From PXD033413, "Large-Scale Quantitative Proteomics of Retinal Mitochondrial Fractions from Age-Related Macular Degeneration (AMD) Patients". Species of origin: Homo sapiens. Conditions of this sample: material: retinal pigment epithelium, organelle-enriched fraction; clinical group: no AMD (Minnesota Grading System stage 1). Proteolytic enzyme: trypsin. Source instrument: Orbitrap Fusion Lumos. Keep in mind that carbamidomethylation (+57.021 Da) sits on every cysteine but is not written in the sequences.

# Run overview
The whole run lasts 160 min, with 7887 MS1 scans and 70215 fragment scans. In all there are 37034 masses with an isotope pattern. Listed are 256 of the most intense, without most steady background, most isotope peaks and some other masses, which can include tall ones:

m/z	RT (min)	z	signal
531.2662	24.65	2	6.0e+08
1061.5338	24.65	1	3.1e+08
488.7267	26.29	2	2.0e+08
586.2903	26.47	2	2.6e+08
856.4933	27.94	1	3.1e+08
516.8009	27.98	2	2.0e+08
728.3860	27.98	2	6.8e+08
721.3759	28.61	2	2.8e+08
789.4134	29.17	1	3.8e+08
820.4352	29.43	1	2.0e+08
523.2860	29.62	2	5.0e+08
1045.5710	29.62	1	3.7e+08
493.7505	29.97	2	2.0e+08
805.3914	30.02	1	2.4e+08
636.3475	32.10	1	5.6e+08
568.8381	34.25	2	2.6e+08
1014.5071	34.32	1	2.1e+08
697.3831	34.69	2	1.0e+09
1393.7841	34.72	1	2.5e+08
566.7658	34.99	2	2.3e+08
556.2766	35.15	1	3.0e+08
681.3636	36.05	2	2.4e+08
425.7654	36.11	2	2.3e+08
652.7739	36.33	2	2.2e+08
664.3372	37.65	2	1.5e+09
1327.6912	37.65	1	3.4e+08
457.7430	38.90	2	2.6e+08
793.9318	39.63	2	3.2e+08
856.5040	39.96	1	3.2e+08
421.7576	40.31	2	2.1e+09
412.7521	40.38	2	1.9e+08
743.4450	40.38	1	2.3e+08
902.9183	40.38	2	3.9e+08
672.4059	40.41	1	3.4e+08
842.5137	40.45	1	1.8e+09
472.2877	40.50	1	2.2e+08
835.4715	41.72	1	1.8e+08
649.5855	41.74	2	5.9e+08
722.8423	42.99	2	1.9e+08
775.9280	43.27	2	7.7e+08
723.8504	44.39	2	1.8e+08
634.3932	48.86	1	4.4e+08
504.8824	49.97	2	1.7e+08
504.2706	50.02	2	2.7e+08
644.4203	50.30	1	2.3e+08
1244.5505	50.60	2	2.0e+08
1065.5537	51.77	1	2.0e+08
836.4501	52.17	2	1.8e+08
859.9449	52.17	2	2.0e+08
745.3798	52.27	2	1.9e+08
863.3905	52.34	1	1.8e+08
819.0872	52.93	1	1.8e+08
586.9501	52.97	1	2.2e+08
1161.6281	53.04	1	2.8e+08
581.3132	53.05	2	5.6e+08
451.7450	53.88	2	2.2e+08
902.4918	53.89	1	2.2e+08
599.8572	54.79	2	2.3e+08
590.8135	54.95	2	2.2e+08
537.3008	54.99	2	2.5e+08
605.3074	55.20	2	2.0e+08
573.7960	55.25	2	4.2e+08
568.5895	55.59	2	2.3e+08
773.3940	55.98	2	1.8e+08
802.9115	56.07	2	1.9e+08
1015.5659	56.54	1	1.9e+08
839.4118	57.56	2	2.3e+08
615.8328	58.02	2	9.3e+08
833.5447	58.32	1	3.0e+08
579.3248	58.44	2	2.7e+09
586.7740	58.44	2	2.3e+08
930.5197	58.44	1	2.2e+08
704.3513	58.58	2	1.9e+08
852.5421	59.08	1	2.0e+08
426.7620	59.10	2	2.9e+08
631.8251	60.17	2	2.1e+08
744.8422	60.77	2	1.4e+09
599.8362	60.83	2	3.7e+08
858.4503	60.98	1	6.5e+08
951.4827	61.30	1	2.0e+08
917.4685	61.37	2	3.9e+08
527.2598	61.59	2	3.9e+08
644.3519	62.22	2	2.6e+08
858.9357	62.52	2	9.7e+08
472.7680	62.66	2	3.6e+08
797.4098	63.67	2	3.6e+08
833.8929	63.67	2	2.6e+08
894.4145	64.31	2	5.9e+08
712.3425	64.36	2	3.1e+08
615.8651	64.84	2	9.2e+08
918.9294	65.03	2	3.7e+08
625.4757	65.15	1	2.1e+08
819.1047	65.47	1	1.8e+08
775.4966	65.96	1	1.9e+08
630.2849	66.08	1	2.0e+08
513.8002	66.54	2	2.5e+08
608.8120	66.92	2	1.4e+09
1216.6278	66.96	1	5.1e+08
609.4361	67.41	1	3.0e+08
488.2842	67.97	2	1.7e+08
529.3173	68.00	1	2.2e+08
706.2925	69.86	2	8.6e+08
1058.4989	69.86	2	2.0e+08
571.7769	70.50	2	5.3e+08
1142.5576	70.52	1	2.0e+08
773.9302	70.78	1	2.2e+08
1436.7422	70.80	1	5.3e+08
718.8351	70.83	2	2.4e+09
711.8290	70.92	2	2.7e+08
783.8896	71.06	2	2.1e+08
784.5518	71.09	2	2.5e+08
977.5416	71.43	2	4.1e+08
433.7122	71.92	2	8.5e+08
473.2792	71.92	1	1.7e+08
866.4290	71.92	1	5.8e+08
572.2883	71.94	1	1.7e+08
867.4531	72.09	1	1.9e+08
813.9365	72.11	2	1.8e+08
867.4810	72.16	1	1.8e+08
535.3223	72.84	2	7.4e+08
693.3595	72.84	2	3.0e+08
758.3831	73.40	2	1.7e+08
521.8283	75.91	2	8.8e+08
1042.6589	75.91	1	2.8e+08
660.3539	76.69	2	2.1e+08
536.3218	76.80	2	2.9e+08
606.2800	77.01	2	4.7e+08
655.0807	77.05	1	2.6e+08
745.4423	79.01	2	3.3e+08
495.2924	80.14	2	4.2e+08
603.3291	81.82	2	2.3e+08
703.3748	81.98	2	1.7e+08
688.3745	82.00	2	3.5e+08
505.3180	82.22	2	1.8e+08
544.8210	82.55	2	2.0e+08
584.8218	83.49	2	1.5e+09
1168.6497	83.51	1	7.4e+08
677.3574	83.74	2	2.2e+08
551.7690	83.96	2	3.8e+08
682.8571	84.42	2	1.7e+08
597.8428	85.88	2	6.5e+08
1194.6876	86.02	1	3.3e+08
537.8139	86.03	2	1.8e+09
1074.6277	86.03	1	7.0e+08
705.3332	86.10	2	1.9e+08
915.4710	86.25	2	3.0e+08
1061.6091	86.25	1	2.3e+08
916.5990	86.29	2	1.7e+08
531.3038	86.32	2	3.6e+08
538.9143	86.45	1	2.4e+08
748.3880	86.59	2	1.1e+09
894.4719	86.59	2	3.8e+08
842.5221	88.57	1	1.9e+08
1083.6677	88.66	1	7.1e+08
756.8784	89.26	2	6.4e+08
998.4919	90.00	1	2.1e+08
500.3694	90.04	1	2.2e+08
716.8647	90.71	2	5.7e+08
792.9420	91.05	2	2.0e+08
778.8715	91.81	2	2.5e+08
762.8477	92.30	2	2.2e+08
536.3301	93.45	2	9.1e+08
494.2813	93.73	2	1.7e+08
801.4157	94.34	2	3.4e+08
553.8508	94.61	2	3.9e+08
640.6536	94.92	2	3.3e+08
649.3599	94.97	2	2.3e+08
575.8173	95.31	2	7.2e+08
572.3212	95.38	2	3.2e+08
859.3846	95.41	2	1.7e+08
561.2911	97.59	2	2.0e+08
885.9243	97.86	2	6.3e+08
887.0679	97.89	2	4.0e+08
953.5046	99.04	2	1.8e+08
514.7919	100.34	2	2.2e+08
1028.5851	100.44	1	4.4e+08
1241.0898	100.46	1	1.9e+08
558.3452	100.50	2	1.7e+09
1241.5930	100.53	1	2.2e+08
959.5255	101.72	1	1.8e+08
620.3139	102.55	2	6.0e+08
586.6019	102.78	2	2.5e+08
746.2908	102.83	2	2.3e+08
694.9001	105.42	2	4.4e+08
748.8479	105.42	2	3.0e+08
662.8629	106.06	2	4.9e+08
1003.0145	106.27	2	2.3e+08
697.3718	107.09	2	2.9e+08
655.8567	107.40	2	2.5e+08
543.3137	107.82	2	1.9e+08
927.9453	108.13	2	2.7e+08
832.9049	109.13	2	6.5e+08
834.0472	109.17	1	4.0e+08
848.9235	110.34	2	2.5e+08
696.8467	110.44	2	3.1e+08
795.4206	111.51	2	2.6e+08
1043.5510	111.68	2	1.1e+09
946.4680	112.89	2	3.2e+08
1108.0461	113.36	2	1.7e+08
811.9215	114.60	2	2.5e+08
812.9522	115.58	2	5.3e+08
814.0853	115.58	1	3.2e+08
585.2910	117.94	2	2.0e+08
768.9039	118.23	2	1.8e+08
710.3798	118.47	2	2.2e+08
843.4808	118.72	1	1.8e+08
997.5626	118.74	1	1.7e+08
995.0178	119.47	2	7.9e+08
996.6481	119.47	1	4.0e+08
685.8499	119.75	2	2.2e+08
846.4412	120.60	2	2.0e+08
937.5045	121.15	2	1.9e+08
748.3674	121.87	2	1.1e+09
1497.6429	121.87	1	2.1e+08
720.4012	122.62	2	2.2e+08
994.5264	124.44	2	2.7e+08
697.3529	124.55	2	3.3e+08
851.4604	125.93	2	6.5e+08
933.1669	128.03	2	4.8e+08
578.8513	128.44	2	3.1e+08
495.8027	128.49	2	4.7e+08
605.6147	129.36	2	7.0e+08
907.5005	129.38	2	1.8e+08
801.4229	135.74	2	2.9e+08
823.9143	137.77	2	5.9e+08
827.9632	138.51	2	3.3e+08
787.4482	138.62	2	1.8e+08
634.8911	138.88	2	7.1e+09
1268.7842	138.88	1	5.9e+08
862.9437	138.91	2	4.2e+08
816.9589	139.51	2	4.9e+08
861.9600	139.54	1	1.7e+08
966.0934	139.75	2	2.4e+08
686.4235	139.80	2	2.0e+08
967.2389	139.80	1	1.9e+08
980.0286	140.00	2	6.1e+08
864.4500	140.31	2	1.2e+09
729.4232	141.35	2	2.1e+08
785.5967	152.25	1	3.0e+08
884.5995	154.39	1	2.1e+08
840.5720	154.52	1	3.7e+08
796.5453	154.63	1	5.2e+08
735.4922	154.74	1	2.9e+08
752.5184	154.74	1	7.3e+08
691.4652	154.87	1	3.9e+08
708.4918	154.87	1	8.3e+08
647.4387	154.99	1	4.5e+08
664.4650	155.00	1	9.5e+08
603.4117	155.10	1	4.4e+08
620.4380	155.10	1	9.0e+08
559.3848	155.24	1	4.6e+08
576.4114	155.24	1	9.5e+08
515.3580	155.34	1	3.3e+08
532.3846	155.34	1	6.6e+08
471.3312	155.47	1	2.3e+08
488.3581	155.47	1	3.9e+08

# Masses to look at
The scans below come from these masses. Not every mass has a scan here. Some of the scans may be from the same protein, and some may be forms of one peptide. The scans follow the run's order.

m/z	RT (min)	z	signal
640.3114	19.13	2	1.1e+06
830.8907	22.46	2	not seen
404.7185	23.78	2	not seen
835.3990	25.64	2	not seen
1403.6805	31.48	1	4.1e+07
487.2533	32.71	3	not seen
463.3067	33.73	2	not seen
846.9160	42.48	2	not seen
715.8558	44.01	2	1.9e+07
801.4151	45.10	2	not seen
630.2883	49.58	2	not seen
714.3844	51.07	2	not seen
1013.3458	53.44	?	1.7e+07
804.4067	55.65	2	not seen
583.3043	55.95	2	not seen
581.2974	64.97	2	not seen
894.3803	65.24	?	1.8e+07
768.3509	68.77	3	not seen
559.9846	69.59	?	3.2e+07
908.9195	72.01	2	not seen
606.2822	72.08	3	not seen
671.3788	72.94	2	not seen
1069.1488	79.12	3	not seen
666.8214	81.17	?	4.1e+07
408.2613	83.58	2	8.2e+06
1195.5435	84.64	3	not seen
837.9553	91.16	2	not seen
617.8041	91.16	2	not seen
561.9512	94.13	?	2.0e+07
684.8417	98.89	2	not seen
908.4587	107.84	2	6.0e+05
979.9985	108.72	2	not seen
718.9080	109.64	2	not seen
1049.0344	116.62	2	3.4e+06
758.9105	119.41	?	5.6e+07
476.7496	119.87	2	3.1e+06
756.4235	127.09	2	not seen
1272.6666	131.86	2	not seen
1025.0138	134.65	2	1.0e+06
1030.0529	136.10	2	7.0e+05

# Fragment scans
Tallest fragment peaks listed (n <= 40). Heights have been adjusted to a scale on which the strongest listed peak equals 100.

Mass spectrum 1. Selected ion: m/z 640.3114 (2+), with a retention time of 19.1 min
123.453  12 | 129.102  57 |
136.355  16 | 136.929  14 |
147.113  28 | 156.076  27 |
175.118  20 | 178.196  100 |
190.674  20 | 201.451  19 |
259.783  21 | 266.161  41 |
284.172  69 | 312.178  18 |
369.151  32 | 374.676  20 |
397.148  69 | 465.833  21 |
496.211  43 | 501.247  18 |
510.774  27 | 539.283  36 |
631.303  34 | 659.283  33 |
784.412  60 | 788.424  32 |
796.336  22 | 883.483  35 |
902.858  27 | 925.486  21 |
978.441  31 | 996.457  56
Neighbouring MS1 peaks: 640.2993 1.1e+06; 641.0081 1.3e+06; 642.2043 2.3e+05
Sequence: SDGHVYHTVHK (prob. 0.99)
From: Sodium-dependent phosphate transporter 2 (SLC20A2, Q08357)
Peak labels: y2 = 284.17, b4 = 397.15, y6 = 784.41, y1-H2O = 129.10, b9 = 996.46, b5 = 496.21, y2-H2O = 266.16, y9++ = 539.28, y7 = 883.48, precursor-H2O++ = 631.30, b6 = 659.28, a4 = 369.15, b9-H2O = 978.44, y1 = 147.11, y8++ = 510.77, b7 = 796.34, int. VYHT = 501.25

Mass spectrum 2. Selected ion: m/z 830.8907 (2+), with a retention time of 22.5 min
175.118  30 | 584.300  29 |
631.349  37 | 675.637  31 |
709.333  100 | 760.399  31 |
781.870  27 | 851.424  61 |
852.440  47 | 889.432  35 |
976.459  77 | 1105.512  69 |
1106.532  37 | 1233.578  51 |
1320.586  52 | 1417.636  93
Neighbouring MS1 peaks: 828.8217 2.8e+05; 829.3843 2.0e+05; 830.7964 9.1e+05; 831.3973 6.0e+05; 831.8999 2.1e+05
Sequence: KDPSQESEENTAAVR (prob. 0.99)
From: Na(+)/dicarboxylate cotransporter 3 (SLC13A3, Q8WWT9)
Peak labels: y13++ = 709.33, y13 = 1417.64, y9 = 976.46, y10 = 1105.51, y12 = 1320.59, y11 = 1233.58, y6 = 631.35, y8 = 889.43, y7 = 760.40, y1 = 175.12

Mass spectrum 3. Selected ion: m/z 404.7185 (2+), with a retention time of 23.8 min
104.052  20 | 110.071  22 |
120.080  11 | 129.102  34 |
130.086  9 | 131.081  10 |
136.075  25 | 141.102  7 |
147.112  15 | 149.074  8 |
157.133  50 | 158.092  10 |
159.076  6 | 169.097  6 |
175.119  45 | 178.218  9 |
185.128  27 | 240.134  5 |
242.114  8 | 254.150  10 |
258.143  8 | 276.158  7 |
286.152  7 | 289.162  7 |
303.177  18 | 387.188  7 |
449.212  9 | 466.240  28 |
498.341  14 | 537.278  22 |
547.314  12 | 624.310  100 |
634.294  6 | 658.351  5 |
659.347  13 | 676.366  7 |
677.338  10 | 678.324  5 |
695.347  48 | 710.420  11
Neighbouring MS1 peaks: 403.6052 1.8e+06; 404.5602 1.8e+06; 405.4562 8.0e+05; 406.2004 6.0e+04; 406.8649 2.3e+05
Sequence: LASAYGAR (prob. 0.99)
From: Galectin-3-binding protein (LGALS3BP, Q08380)
Peak labels: y6 = 624.31, a2 = 157.13, y7 = 695.35, y1 = 175.12, y4 = 466.24, b2 = 185.13, immonium Y = 136.08, y5 = 537.28, y3 = 303.18, int. AS-CO = 131.08, y7-H2O = 677.34, b3-H2O = 254.15, y1-NH3 = 158.09, y4-NH3 = 449.21, y3-NH3 = 286.15, int. AS = 159.08, y7-NH3 = 678.32

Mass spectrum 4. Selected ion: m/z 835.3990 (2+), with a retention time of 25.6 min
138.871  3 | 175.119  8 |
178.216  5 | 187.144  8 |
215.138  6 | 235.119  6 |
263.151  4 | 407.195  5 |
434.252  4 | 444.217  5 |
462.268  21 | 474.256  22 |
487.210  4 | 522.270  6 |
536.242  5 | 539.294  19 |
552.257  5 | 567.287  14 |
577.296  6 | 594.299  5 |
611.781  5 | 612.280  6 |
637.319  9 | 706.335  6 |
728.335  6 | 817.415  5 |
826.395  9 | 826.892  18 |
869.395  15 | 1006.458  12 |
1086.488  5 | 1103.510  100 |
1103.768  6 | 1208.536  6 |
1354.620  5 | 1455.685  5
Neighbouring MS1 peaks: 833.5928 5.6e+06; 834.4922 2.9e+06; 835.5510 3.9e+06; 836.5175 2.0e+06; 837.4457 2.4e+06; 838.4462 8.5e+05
Sequence: TLTNHPHYEDSSLR (prob. 0.99)
From: Protein C-mannosyl-transferase DPY19L3 (DPY19L3, Q6ZPD9)
Peak labels: y9 = 1103.51, y4 = 462.27, a5 = 539.29, precursor-NH3++ = 826.89, y7 = 869.40, b5 = 567.29, y8 = 1006.46, precursor-H2O++ = 826.40, a2 = 187.14, y1 = 175.12, int. HP = 235.12, y5 = 577.30, y6 = 706.34, y12++ = 728.34, y10-NH3++ = 612.28, b2 = 215.14, b10 = 1208.54, y9-NH3 = 1086.49, y10-H2O++ = 611.78, y11 = 1354.62, y9++ = 552.26

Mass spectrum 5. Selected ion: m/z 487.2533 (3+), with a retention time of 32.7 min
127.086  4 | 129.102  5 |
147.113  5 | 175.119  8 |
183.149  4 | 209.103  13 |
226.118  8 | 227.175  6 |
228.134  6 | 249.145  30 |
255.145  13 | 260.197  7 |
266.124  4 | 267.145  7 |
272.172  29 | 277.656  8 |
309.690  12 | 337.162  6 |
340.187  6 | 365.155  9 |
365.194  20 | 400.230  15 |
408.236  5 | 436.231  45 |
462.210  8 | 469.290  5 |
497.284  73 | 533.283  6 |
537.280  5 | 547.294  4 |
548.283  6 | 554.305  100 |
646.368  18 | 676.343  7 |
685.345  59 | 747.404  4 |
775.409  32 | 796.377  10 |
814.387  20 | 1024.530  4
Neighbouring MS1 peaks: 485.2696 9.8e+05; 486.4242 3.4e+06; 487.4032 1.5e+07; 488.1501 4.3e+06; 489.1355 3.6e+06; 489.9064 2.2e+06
Sequence: VQHAPLEMGPQPR (prob. 0.99)
From: S-arrestin (SAG, P10523)
Peak labels: y5 = 554.31, y4 = 497.28, y6 = 685.35, b4 = 436.23, b7 = 775.41, y4++ = 249.15, y2 = 272.17, b3 = 365.19, y7 = 814.39, b6 = 646.37, y3 = 400.23, int. HA = 209.10, y2-NH3 = 255.15, y7-H2O = 796.38, y5++ = 277.66, int. PQ = 226.12, y1 = 175.12, b5++ = 267.15, y10++ = 548.28, b5 = 533.28, b2 = 228.13, int. QHA = 337.16, int. PLE = 340.19, a4 = 408.24, y5-NH3 = 537.28, y9 = 1024.53, int. QH = 266.12

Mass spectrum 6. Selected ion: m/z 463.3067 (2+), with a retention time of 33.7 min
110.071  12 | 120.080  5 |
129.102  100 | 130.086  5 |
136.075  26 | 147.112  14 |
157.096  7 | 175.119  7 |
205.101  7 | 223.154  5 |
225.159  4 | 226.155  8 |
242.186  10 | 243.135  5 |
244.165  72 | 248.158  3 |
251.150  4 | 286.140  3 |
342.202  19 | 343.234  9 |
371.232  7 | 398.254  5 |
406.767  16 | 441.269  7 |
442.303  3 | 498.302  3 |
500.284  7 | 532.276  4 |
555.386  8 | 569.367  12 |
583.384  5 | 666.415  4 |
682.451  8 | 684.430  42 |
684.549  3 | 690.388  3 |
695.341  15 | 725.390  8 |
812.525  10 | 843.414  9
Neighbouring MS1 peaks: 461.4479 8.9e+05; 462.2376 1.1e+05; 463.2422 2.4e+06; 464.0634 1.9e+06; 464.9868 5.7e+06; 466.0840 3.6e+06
Sequence: LKELVVPK (prob. 0.99)
From: Lon protease homolog, mitochondrial (LONP1, P36776)
Peak labels: y1-H2O = 129.10, y2 = 244.17, y6 = 684.43, int. ELV = 342.20, y7++ = 406.77, y1 = 147.11, b2 = 242.19, y7 = 812.53, y3 = 343.23, b6 = 682.45, y5 = 555.39, y2-H2O = 226.16, int. ELVV = 441.27, b3 = 371.23, y7-NH3++ = 398.25, b5 = 583.38, int. EL = 243.14, y1-NH3 = 130.09, y6-H2O = 666.42, b2-NH3 = 225.16, y4 = 442.30

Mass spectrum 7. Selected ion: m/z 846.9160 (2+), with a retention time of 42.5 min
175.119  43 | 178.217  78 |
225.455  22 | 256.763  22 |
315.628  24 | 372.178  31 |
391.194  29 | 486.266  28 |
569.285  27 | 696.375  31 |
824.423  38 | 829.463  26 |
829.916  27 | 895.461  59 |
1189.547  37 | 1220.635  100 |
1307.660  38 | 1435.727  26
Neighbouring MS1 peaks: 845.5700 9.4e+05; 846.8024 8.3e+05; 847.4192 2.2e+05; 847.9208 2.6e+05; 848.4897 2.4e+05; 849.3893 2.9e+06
Sequence: EQQSPDIAQGVHLDR (prob. 0.99)
From: S-adenosylmethionine synthase isoform type-2 (MAT2A, P31153)
Peak labels: y11 = 1220.64, y8 = 895.46, y1 = 175.12, y12 = 1307.66, y7 = 824.42, y6 = 696.38, y13 = 1435.73

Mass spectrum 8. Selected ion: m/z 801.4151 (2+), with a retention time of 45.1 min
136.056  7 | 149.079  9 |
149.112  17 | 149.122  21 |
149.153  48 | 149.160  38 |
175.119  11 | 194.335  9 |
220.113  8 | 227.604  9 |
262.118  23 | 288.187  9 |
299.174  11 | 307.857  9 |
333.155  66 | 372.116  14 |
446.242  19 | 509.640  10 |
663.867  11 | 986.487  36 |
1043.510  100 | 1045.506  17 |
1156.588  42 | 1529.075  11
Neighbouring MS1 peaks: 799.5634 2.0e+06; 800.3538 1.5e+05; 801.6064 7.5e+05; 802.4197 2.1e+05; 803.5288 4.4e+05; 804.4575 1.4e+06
Sequence: FNALIGPEAEQEKR (prob. 0.90)
From: Liprin-beta-2 (PPFIBP2, Q8ND30)
Peak labels: y9 = 1043.51, b3 = 333.16, y10 = 1156.59, y8 = 986.49, b2 = 262.12, b4 = 446.24, y1 = 175.12

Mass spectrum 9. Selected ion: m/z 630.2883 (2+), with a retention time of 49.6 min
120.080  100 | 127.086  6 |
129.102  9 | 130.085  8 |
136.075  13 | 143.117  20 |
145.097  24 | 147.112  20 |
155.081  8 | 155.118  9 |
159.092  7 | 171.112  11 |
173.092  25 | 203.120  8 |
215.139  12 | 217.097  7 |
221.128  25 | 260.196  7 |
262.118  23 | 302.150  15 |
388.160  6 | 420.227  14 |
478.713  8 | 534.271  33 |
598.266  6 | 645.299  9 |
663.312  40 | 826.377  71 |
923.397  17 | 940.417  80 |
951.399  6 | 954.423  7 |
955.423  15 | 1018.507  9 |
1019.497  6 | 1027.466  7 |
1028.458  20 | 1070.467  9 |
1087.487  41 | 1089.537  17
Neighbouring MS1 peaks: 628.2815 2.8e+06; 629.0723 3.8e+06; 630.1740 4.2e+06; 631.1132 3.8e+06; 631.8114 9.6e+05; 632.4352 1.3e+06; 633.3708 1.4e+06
Sequence: ATFNYENCLK (prob. 0.99)
From: Sodium- and chloride-dependent transporter XTRP3 (SLC6A20, Q9NP91)
Peak labels: immonium F = 120.08, y7 = 940.42, y6 = 826.38, y8 = 1087.49, y5 = 663.31, y4 = 534.27, b2 = 173.09, a2 = 145.10, int. FN = 262.12, y1 = 147.11, y7-NH3 = 923.40, b3-H2O = 302.15, y3 = 420.23, immonium Y = 136.08, y1-H2O = 129.10, y5-H2O = 645.30, y8-NH3 = 1070.47, b2-H2O = 155.08, y1-NH3 = 130.09, y2 = 260.20

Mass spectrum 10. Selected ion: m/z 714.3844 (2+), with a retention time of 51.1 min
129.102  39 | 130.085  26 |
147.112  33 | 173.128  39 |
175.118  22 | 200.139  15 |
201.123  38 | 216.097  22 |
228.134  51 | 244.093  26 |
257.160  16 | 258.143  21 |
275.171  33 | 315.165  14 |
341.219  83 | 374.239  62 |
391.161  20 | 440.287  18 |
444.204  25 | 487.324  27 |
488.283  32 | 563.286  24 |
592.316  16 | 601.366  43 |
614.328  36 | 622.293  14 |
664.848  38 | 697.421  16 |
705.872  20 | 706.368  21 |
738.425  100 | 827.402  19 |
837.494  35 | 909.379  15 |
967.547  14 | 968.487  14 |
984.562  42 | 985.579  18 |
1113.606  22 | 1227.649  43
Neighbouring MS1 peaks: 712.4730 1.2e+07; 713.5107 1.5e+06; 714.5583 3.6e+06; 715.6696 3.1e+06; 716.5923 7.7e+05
Sequence: VTNEFVHINNLK (prob. 0.99)
From: Serine/threonine-protein phosphatase 6 catalytic subunit (PPP6C, O00743)
Peak labels: y6 = 738.43, y3 = 374.24, int. IN = 228.13, y10 = 1227.65, y5 = 601.37, y8 = 984.56, y1-H2O = 129.10, a2 = 173.13, y11++ = 664.85, b2 = 201.12, y10++ = 614.33, y7 = 837.49, y1 = 147.11, y4 = 488.28, int. NE = 244.09, y1-NH3 = 130.09, b4 = 444.20, int. TN = 216.10, y9 = 1113.61, precursor-NH3++ isotope = 706.37, precursor-NH3++ = 705.87, int. NEF = 391.16, b7 = 827.40, int. IN-CO = 200.14, b3 = 315.17

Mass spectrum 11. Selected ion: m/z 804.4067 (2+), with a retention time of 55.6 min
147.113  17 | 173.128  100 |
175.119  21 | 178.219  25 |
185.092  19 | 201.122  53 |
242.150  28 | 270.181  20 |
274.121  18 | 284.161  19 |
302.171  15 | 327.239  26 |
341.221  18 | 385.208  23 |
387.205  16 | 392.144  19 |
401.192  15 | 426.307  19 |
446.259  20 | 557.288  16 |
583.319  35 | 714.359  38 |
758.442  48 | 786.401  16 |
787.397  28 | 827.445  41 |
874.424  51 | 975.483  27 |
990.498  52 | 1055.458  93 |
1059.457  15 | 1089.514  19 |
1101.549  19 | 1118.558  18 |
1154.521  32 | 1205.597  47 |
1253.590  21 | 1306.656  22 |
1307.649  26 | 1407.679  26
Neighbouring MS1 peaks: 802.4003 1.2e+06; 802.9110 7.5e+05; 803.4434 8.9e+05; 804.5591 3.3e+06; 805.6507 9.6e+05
Sequence: SLTTSQYLMHEVAK (prob. 0.99)
From: Constitutive coactivator of PPAR-gamma-like protein 1 (FAM120A, Q9NZB2)
Peak labels: a2 = 173.13, b2 = 201.12, y8 = 990.50, y10 = 1205.60, y7 = 827.45, y6 = 714.36, y5 = 583.32, y11 isotope = 1307.65, y12 = 1407.68, b4-H2O = 385.21, y11 = 1306.66, y4 = 446.26, b3-H2O = 284.16, y9-NH3 = 1101.55, y9 = 1118.56, y1 = 147.11, b3 = 302.17

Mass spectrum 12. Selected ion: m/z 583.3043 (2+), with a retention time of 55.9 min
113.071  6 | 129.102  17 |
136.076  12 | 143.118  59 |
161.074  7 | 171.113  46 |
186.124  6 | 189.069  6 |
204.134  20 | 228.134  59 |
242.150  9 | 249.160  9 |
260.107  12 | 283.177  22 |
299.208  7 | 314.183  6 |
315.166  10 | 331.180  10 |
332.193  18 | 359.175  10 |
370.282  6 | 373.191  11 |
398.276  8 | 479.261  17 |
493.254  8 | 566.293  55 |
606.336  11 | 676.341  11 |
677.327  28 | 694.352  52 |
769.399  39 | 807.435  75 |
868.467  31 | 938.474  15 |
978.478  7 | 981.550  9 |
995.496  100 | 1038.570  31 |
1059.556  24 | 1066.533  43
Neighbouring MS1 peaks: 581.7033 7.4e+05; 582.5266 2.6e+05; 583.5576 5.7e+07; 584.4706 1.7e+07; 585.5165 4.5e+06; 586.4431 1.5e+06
Sequence: VAGMLQSFQGK (prob. 0.99)
From: NADH-ubiquinone oxidoreductase 75 kDa subunit, mitochondrial (NDUFS1, P28331)
Peak labels: y9 = 995.50, y7 = 807.44, a2 = 143.12, b3 = 228.13, y5 = 566.29, y6 = 694.35, b2 = 171.11, y10 = 1066.53, y6-NH3 = 677.33, y2 = 204.13, y3 = 332.19, y4 = 479.26, y1-H2O = 129.10, y8 = 938.47, int. AGM = 260.11, y6-H2O = 676.34, int. MLQ = 373.19, b4 = 359.18, y3-NH3 = 315.17, a4 = 331.18, int. LQ = 242.15, y9-NH3 = 978.48, int. GM-CO = 161.07, y3-H2O = 314.18, y2-H2O = 186.12, int. GM = 189.07

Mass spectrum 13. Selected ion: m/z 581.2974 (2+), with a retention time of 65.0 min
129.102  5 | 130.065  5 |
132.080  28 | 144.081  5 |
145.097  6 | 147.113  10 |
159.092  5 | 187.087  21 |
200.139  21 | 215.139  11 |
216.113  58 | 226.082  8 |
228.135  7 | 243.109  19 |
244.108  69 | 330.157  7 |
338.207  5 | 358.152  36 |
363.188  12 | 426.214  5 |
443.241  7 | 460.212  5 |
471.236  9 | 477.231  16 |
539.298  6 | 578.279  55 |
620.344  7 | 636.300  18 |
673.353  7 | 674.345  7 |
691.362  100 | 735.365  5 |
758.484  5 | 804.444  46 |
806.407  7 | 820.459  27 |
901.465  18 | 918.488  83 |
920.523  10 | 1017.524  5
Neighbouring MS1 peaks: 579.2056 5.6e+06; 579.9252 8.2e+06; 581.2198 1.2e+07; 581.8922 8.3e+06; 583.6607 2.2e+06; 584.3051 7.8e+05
Sequence: GWNILTNSEK (prob. 0.99)
From: NADH-ubiquinone oxidoreductase 75 kDa subunit, mitochondrial (NDUFS1, P28331)
Peak labels: y6 = 691.36, y8 = 918.49, b2 = 244.11, a2 = 216.11, y5 = 578.28, y7 = 804.44, b3 = 358.15, int. NI-CO = 200.14, y8-NH3 = 901.47, y4 = 477.23, y3 = 363.19, int. LT = 215.14, y1 = 147.11, b4 = 471.24, a3 = 330.16, a4 = 443.24, int. NI = 228.14, y6-H2O = 673.35, immonium W = 159.09, y1-H2O = 129.10

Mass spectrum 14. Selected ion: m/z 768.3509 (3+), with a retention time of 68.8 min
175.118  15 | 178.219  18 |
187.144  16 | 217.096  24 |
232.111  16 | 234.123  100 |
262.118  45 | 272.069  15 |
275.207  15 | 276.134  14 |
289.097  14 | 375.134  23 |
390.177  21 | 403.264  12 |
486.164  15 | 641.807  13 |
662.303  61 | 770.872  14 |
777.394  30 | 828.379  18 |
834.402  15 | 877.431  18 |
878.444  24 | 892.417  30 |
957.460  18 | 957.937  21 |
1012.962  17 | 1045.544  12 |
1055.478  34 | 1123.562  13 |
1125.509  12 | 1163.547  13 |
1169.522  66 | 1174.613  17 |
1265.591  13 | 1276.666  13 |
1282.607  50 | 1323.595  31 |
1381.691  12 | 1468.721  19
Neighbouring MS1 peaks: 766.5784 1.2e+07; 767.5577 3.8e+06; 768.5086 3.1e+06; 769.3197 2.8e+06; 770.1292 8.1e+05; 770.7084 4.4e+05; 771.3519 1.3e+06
Sequence: NFQCVDASVLNYDCDVQKK (prob. 0.99)
From: Disintegrin and metalloproteinase domain-containing protein 9 (ADAM9, Q13443)
Peak labels: a2 = 234.12, y9 = 1169.52, y10 = 1282.61, b2 = 262.12, y8 = 1055.48, y6 = 777.39, y7 = 892.42, int. CVD = 375.13, b3 = 390.18, y12 = 1468.72, y15++ = 877.43, y17-NH3++ = 1012.96, y2 = 275.21, int. QC = 289.10, int. FQ = 276.13, y10-NH3 = 1265.59, y10++ = 641.81, y3 = 403.26, y11 = 1381.69

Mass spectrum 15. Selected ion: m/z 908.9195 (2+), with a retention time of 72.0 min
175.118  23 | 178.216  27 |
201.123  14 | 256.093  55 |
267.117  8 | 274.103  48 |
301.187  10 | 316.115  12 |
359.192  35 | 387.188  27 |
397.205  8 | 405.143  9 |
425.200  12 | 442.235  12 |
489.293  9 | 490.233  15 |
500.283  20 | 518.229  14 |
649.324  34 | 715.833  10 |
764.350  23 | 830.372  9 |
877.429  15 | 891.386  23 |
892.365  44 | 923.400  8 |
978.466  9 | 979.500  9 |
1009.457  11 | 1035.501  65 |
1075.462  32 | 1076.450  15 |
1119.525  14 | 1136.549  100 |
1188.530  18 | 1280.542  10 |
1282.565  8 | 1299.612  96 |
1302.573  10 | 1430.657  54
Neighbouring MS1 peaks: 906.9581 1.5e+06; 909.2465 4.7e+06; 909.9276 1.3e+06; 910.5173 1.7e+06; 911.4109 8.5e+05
Sequence: GTDIMYTGTLDCWRK (prob. 0.99)
From: ADP/ATP translocase 2 (SLC25A5, P05141)
Peak labels: y9 = 1136.55, y10 = 1299.61, y8 = 1035.50, b3-H2O = 256.09, y11 = 1430.66, b3 = 274.10, a4 = 359.19, y4 = 649.32, b4 = 387.19, y5 = 764.35, y6 = 877.43, a5 = 490.23, b5 = 518.23, y9-NH3 = 1119.53, y11++ = 715.83, y3 = 489.29

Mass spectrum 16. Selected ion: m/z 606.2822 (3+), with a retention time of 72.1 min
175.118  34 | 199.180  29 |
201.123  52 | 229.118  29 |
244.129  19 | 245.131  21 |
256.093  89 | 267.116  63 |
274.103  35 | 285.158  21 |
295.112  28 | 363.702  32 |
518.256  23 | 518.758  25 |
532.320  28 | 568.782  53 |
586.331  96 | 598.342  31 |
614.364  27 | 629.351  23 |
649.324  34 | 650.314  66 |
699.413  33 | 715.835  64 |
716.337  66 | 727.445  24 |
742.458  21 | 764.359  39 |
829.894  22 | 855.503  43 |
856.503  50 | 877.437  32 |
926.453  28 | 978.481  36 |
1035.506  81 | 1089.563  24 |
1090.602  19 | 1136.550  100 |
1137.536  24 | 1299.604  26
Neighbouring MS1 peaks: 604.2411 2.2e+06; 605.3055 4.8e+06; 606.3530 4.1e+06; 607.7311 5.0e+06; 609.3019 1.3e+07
Same neutral mass as scan 15, in a different charge state and at about the same time. Shared peaks include that scan's b3, y4, y5, y6, y8, y9, y10 and y11++.
Sequence: GTDIMYTGTLDCWRK (prob. 0.99)
From: ADP/ATP translocase 2 (SLC25A5, P05141)
Peak labels: y9 = 1136.55, b3-H2O = 256.09, y8 = 1035.51, y11++ isotope = 716.34, y10++ = 650.31, y11++ = 715.84, int. MY-CO = 267.12, y9++ = 568.78, int. DI-CO = 201.12, y5 = 764.36, y7 = 978.48, b3 = 274.10, y4 = 649.32, y6 = 877.44, int. DI = 229.12, int. MY = 295.11, y10 = 1299.60, y8++ isotope = 518.76, y8++ = 518.26, y13++ = 829.89, int. IM = 245.13

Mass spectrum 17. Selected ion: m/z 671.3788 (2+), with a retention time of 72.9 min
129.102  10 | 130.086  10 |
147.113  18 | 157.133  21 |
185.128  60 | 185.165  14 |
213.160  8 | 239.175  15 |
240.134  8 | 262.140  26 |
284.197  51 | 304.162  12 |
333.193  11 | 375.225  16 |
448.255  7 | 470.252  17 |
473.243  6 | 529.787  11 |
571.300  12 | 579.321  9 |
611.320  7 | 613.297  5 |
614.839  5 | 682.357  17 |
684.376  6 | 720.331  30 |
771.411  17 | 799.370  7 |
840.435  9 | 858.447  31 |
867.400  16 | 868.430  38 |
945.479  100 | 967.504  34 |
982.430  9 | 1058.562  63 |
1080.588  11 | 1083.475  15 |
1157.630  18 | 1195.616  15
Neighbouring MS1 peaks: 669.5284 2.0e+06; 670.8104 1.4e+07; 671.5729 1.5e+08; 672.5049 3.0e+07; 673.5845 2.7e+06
Sequence: LAVLSSSLTHWK (prob. 0.99)
From: Ragulator complex protein LAMTOR1 (LAMTOR1, Q6IAA8)
Peak labels: y8 = 945.48, y9 = 1058.56, b2 = 185.13, b3 = 284.20, y7 = 858.45, a2 = 157.13, y10 = 1157.63, y1 = 147.11, y3 = 470.25, y6 = 771.41, int. VL-CO = 185.17, y4 = 571.30, y9++ = 529.79, y2 = 333.19, y1-H2O = 129.10, y1-NH3 = 130.09, y7-H2O = 840.44, y10++ = 579.32, int. VL = 213.16, y8++ = 473.24, y5 = 684.38, y11++ = 614.84
Further peaks fit a co-eluting peptide: GTVTDFPGFDER/2 at m/z 670.81, with y2 = 304.16, y6 = 720.33, y7 = 867.40, y8 = 982.43, y9 = 1083.48

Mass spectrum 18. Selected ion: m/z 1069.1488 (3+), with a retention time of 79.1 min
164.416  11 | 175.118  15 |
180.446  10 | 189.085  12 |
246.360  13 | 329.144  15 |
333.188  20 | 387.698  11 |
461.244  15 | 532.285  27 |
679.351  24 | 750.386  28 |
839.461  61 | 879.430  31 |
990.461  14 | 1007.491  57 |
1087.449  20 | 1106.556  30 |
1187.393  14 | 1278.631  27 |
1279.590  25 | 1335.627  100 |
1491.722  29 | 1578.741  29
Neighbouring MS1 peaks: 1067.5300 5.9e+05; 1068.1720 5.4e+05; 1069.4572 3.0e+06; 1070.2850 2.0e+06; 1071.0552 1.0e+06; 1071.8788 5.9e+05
Sequence: STSAGSTPTHCPQDSLSGVGGDVQEAFAQGTR (prob. 0.90)
From: Dystrobrevin beta (DTNB, O60941)
Peak labels: y13 = 1335.63, y9 = 1007.49, y8 = 879.43, y10 = 1106.56, y15 = 1491.72, y16 = 1578.74, y7 = 750.39, y5 = 532.29, y6 = 679.35, b11 = 1087.45, y3 = 333.19, y1 = 175.12, y4 = 461.24, b4-H2O = 329.14, y9-NH3 = 990.46, b2 = 189.09

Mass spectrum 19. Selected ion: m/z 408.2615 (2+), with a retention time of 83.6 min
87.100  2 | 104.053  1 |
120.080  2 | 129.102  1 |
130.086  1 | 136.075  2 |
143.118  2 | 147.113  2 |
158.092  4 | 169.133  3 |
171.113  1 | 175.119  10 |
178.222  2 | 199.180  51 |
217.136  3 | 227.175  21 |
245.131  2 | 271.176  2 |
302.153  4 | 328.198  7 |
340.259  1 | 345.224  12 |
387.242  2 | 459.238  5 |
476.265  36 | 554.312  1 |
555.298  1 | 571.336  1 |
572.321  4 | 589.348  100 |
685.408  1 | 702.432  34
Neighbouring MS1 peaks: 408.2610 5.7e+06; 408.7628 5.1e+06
Sequence: ILLMGLR (prob. 0.99)
From: Ras-related GTP-binding protein C (RRAGC, Q9HB90) (or a close relative)
Peak labels: y5 = 589.35, a2 = 199.18, y4 = 476.27, y6 = 702.43, b2 = 227.18, y3 = 345.22, y1 = 175.12, y3-NH3 = 328.20, y4-NH3 = 459.24, int. LMG = 302.15, y5-NH3 = 572.32, y1-NH3 = 158.09, int. LM-CO = 217.14, int. LM = 245.13, y2-NH3 = 271.18, int. GL-CO = 143.12, b3 = 340.26, immonium M = 104.05, y6-NH3 = 685.41, int. GL = 171.11

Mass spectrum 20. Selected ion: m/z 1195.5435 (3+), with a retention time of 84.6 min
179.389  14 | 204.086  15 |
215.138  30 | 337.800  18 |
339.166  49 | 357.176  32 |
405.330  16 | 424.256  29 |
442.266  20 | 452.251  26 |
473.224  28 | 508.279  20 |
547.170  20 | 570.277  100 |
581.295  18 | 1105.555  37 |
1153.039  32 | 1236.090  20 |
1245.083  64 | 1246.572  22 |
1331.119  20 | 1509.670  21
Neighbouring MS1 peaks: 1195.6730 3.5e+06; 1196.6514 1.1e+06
Sequence: none found

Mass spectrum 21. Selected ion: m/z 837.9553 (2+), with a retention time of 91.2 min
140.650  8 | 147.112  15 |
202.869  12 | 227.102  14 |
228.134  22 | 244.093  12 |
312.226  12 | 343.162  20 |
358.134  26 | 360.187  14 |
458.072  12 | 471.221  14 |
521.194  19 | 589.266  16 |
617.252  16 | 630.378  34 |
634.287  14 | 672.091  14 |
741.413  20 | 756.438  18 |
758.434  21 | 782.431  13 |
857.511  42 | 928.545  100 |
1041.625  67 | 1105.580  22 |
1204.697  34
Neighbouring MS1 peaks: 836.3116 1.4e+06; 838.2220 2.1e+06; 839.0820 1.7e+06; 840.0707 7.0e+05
Sequence: INDQYIAVQGAELIK (prob. 0.99)
From: Transmembrane protein 168 (TMEM168, Q9H0V1)
Peak labels: y9 = 928.55, y10 = 1041.63, y8 = 857.51, y11 = 1204.70, y6 = 630.38, int. NDQ = 358.13, b2 = 228.13, y7 = 758.43, b3 = 343.16, y7-NH3 = 741.41, b5-NH3 = 617.25, y1 = 147.11, b4 = 471.22, b5 = 634.29, int. DQ = 244.09

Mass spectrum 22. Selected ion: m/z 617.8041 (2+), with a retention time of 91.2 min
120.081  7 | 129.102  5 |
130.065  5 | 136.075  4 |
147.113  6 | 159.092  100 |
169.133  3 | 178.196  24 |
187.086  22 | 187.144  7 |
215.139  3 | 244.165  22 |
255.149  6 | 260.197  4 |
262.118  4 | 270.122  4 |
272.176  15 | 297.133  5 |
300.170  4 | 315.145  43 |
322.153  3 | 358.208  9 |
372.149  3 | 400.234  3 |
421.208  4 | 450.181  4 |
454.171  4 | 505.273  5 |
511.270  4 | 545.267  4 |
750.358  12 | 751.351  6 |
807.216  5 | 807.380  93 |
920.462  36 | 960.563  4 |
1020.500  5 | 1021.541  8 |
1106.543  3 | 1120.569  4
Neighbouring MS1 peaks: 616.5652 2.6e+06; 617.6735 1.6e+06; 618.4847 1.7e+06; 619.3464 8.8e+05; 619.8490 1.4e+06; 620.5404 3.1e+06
Sequence: GAWLGMNFNPK (prob. 0.99)
From: C-type mannose receptor 2 (MRC2, Q9UBG0)
Peak labels: immonium W = 159.09, y7 = 807.38, b3 = 315.15, y8 = 920.46, y2 = 244.17, int. WL-CO = 272.18, y6 = 750.36, y3 = 358.21, immonium F = 120.08, y1 = 147.11, y4 = 505.27, y1-H2O = 129.10, b3-H2O = 297.13, int. GMNF = 450.18, int. WL = 300.17, int. NF = 262.12, y9-NH3++ = 545.27, y9 = 1106.54

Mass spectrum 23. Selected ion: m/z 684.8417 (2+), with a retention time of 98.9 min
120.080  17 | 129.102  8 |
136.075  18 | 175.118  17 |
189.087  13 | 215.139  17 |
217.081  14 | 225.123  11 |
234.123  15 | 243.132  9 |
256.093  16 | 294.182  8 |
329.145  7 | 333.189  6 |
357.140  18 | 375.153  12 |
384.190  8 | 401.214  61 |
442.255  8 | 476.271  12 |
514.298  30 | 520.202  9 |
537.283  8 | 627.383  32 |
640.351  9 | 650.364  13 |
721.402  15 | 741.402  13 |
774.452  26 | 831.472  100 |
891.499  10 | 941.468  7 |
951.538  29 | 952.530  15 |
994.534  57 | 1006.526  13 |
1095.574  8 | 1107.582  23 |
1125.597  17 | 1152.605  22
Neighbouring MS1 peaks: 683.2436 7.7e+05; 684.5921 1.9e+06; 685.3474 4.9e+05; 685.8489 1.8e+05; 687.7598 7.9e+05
Sequence: DTGTYGFLLPER (prob. 0.99)
From: Carboxypeptidase B2 (CPB2, Q96IY4)
Peak labels: y7 = 831.47, y3 = 401.21, y8 = 994.53, y5 = 627.38, y4 = 514.30, y6 = 774.45, y10 = 1152.61, b4-H2O = 357.14, immonium Y = 136.08, y1 = 175.12, immonium F = 120.08, b3-H2O = 256.09, b2 = 217.08, a2 = 189.09, b4 = 375.15, b5-H2O = 520.20, y3-NH3 = 384.19, y9 = 1095.57

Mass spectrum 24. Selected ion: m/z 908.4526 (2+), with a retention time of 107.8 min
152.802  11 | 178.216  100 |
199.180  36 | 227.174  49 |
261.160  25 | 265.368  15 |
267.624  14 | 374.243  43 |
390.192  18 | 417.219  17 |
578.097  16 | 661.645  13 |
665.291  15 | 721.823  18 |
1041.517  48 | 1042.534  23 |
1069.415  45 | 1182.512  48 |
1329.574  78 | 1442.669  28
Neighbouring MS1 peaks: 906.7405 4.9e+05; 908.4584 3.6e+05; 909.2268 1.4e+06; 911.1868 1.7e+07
Sequence: ILFIFIDSDHTD(-h2o)NQR (prob. 0.10); alternatively ILFIFID(-h2o)SDHTDNQR (prob. 0.10); alternatively ILFIFIDSD(-h2o)HTDNQR (prob. 0.10); alternatively ILFIFIDSDHT(-h2o)DNQR (prob. 0.05); alternatively other (prob. 0.65)
The doubt is over which residue is modified.
From: Protein disulfide-isomerase (P4HB, P07237), if the peptide is right
Peak labels, taking the likeliest candidate: y11 = 1329.57, b2 = 227.17, y10 = 1182.51, y9 = 1069.42, b3 = 374.24, a2 = 199.18, y12 = 1442.67, int. LF = 261.16, y12++ = 721.82, y3 = 417.22, y11++ = 665.29

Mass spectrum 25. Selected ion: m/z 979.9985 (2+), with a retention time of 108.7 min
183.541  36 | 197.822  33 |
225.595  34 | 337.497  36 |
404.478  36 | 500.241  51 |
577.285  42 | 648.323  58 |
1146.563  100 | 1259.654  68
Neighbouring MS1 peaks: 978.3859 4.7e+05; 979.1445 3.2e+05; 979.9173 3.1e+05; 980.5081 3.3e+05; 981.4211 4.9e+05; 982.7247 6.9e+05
Sequence: SPLSDSILGEQALAVTDDK (prob. 0.90)
From: Transmembrane protein 132A (TMEM132A, Q24JP5)
Peak labels: y11 = 1146.56, y12 = 1259.65, y6 = 648.32, b5 = 500.24, y5 = 577.29

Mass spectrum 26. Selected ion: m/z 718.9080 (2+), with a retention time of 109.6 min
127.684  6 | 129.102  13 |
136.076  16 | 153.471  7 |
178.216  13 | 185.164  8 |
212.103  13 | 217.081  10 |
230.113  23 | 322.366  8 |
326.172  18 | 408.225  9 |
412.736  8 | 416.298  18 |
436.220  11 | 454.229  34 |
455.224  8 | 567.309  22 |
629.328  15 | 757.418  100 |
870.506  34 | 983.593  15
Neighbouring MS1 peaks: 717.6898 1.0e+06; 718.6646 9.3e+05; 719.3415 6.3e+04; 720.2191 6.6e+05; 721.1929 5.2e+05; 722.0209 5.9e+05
Sequence: (pyro)-QITQLLPEDLRK (prob. 0.90)
From: 5'-deoxynucleotidase HDDC2 (HDDC2, Q7Z4H3)
Peak labels: y6 = 757.42, b4 = 454.23, y7 = 870.51, int. TQ = 230.11, b5 = 567.31, y3 = 416.30, b3 = 326.17, y8 = 983.59, int. TQ-H2O = 212.10, y1-H2O = 129.10, b4-H2O = 436.22

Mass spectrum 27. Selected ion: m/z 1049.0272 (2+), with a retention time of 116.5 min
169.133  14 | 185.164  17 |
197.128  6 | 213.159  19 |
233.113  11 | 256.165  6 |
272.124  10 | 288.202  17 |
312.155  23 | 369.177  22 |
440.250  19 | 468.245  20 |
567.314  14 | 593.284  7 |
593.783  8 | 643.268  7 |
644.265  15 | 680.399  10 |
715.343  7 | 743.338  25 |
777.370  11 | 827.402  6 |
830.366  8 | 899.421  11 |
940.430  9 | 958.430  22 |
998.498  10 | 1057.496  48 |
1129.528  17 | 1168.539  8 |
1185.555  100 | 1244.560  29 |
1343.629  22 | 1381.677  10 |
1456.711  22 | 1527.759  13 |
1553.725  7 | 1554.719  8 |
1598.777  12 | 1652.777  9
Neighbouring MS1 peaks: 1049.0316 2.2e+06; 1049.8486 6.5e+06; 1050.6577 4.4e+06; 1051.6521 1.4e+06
Sequence: DYIDHVSQVQPVDGVVLVD (prob. 0.99)
From: S-arrestin (SAG, P10523)
Peak labels: b10 = 1185.56, b9 = 1057.50, b6 = 743.34, int. PVD = 312.16, int. PVDG = 369.18, b8 = 958.43, int. PVDGV = 468.25, int. VL = 213.16, int. VL-CO = 185.16, b5 = 644.27, int. PVDGVV = 567.31, int. PV-CO = 169.13, y2 = 233.11, b14++ = 777.37, b12 = 1381.68, int. VDG = 272.12, b8-H2O = 940.43, b15 = 1652.78, b7 = 830.37, b10-NH3 = 1168.54, b14 isotope = 1554.72, b10++ isotope = 593.78, b14 = 1553.73, b10++ = 593.28, a6 = 715.34, int. GVV = 256.17, int. PV = 197.13

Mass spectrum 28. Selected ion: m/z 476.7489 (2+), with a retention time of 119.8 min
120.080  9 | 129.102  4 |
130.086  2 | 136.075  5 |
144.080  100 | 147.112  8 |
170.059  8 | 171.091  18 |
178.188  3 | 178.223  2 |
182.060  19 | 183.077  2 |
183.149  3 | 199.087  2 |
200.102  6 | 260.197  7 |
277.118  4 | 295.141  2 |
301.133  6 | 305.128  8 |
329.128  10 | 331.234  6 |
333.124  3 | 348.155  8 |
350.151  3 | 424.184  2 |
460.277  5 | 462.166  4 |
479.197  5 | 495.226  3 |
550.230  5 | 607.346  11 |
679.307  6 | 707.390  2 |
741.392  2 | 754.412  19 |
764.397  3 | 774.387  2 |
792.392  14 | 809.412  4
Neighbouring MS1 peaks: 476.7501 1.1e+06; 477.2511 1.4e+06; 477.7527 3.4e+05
Sequence: (pyro)-QLMHEALK (prob. 0.80); alternatively other (prob. 0.20)
From: Mediator of RNA polymerase II transcription subunit 12 (MED12, Q93074), if the peptide is right
Peak labels: y1 = 147.11, y2 = 260.20, y3 = 331.23, y4 = 460.28, y1-H2O = 129.10, y1-NH3 = 130.09

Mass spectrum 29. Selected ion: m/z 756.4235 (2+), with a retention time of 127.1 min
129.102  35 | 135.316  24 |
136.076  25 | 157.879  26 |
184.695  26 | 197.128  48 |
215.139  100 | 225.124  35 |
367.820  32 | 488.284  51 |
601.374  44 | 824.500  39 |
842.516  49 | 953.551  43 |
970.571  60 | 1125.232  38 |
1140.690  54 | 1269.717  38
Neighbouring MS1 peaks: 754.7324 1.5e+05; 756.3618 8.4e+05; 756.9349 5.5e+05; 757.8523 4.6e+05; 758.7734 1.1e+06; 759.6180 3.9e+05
Sequence: ELEGLQQLLQNVK (prob. 0.99)
From: Golgin subfamily A member 3 (GOLGA3, Q08378)
Peak labels: a2 = 215.14, y8 = 970.57, y10 = 1140.69, y4 = 488.28, y7 = 842.52, y5 = 601.37, y8-NH3 = 953.55, y11 = 1269.72, b2-H2O = 225.12, y1-H2O = 129.10

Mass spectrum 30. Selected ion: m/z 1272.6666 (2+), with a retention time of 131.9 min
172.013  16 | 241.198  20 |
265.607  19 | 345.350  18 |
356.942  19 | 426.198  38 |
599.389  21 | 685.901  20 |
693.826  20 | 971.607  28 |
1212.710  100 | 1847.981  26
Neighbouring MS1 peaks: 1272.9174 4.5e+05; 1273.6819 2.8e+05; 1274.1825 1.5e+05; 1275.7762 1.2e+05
Sequence: ASPVNDIFCQSLPGSPFKPLTLR (prob. 0.60); alternatively other (prob. 0.40)
From: Endoplasmic reticulum lectin 1 (ERLEC1, Q96DZ1), if the peptide is right
Peak labels: y11 = 1212.71, int. PVND = 426.20, y8 = 971.61, y16 = 1847.98, y5 = 599.39

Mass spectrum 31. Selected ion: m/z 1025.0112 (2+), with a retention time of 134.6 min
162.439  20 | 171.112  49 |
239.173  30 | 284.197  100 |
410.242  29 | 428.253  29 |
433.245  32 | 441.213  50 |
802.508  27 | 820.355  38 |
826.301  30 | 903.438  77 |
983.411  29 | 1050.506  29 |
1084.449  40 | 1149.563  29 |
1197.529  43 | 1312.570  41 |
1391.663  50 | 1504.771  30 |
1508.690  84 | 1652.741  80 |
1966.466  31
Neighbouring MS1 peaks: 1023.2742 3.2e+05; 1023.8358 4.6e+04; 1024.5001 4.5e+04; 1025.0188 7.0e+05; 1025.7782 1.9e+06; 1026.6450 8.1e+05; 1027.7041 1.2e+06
Sequence: VALIGSPVDLTYTYDHLGD (prob. 0.99)
From: NADH-ubiquinone oxidoreductase 75 kDa subunit, mitochondrial (NDUFS1, P28331)
Peak labels: b3 = 284.20, y13 = 1508.69, y15 = 1652.74, y4 = 441.21, b2 = 171.11, y10 = 1197.53, y11 = 1312.57, y9 = 1084.45, y7 = 820.36, y8 = 983.41

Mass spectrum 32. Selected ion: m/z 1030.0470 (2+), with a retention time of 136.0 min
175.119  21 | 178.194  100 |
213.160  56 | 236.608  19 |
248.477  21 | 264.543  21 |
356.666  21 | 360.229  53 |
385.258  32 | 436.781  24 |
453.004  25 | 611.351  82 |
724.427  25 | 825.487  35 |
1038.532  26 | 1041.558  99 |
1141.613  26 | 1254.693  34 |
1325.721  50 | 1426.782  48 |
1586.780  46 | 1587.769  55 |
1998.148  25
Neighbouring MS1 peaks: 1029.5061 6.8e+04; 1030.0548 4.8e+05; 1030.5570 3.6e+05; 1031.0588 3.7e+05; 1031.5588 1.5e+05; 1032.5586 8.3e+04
Sequence: VLFICTANVTDTIPEPLR (prob. 0.99)
From: Lon protease homolog, mitochondrial (LONP1, P36776)
Peak labels: y9 = 1041.56, y5 = 611.35, b2 = 213.16, b3 = 360.23, y12 = 1325.72, y13 = 1426.78, y14 = 1586.78, y7 = 825.49, y11 = 1254.69, y3 = 385.26, y6 = 724.43, y1 = 175.12

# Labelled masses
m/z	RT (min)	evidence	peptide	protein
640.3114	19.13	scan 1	SDGHVYHTVHK	SLC20A2
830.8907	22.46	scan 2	KDPSQESEENTAAVR	SLC13A3
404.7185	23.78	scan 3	LASAYGAR	LGALS3BP
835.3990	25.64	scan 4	TLTNHPHYEDSSLR	DPY19L3
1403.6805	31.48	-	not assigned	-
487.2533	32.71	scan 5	VQHAPLEMGPQPR	SAG
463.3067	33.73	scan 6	LKELVVPK	LONP1
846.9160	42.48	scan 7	EQQSPDIAQGVHLDR	MAT2A
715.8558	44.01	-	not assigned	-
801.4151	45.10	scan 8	FNALIGPEAEQEKR	PPFIBP2
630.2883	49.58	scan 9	ATFNYENCLK	SLC6A20
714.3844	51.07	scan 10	VTNEFVHINNLK	PPP6C
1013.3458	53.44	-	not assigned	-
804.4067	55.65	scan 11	SLTTSQYLMHEVAK	FAM120A
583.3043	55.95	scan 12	VAGMLQSFQGK	NDUFS1
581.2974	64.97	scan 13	GWNILTNSEK	NDUFS1
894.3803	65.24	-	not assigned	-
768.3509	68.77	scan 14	NFQCVDASVLNYDCDVQKK	ADAM9
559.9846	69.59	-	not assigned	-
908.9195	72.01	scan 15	GTDIMYTGTLDCWRK	SLC25A5
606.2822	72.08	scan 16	GTDIMYTGTLDCWRK	SLC25A5
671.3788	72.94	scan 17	LAVLSSSLTHWK	LAMTOR1
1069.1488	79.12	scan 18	STSAGSTPTHCPQDSLSGVGGDVQEAFAQGTR	DTNB
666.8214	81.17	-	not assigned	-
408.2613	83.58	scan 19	ILLMGLR	RRAGC (or a close relative)
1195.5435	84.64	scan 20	not assigned	-
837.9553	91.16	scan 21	INDQYIAVQGAELIK	TMEM168
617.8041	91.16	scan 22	GAWLGMNFNPK	MRC2
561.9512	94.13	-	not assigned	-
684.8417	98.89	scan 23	DTGTYGFLLPER	CPB2
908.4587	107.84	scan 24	ILFIFIDSDHTD(-h2o)NQR (only a guess)	P4HB, if the peptide is right
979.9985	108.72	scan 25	SPLSDSILGEQALAVTDDK	TMEM132A
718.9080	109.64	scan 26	(pyro)-QITQLLPEDLRK	HDDC2
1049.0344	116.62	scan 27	DYIDHVSQVQPVDGVVLVD	SAG
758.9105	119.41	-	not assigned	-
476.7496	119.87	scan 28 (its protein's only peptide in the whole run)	(pyro)-QLMHEALK (uncertain)	MED12, if the peptide is right (rests on one peptide)
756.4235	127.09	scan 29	ELEGLQQLLQNVK	GOLGA3
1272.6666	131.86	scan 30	ASPVNDIFCQSLPGSPFKPLTLR (uncertain)	ERLEC1, if the peptide is right
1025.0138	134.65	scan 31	VALIGSPVDLTYTYDHLGD	NDUFS1
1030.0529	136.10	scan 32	VLFICTANVTDTIPEPLR	LONP1

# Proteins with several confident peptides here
- Scans 5 and 27: 2 peptides of S-arrestin (SAG, P10523). These scans cover residues 34-52 and 181-193 of its 405 residues.
- Scans 6 and 32: 2 peptides of Lon protease homolog, mitochondrial (LONP1, P36776). These scans cover residues 425-432 and 633-650 of its 959 residues.
- Scans 12, 13 and 31: 3 peptides of NADH-ubiquinone oxidoreductase 75 kDa subunit, mitochondrial (NDUFS1, P28331). These scans cover residues 99-108, 326-336 and 429-447 of its 727 residues.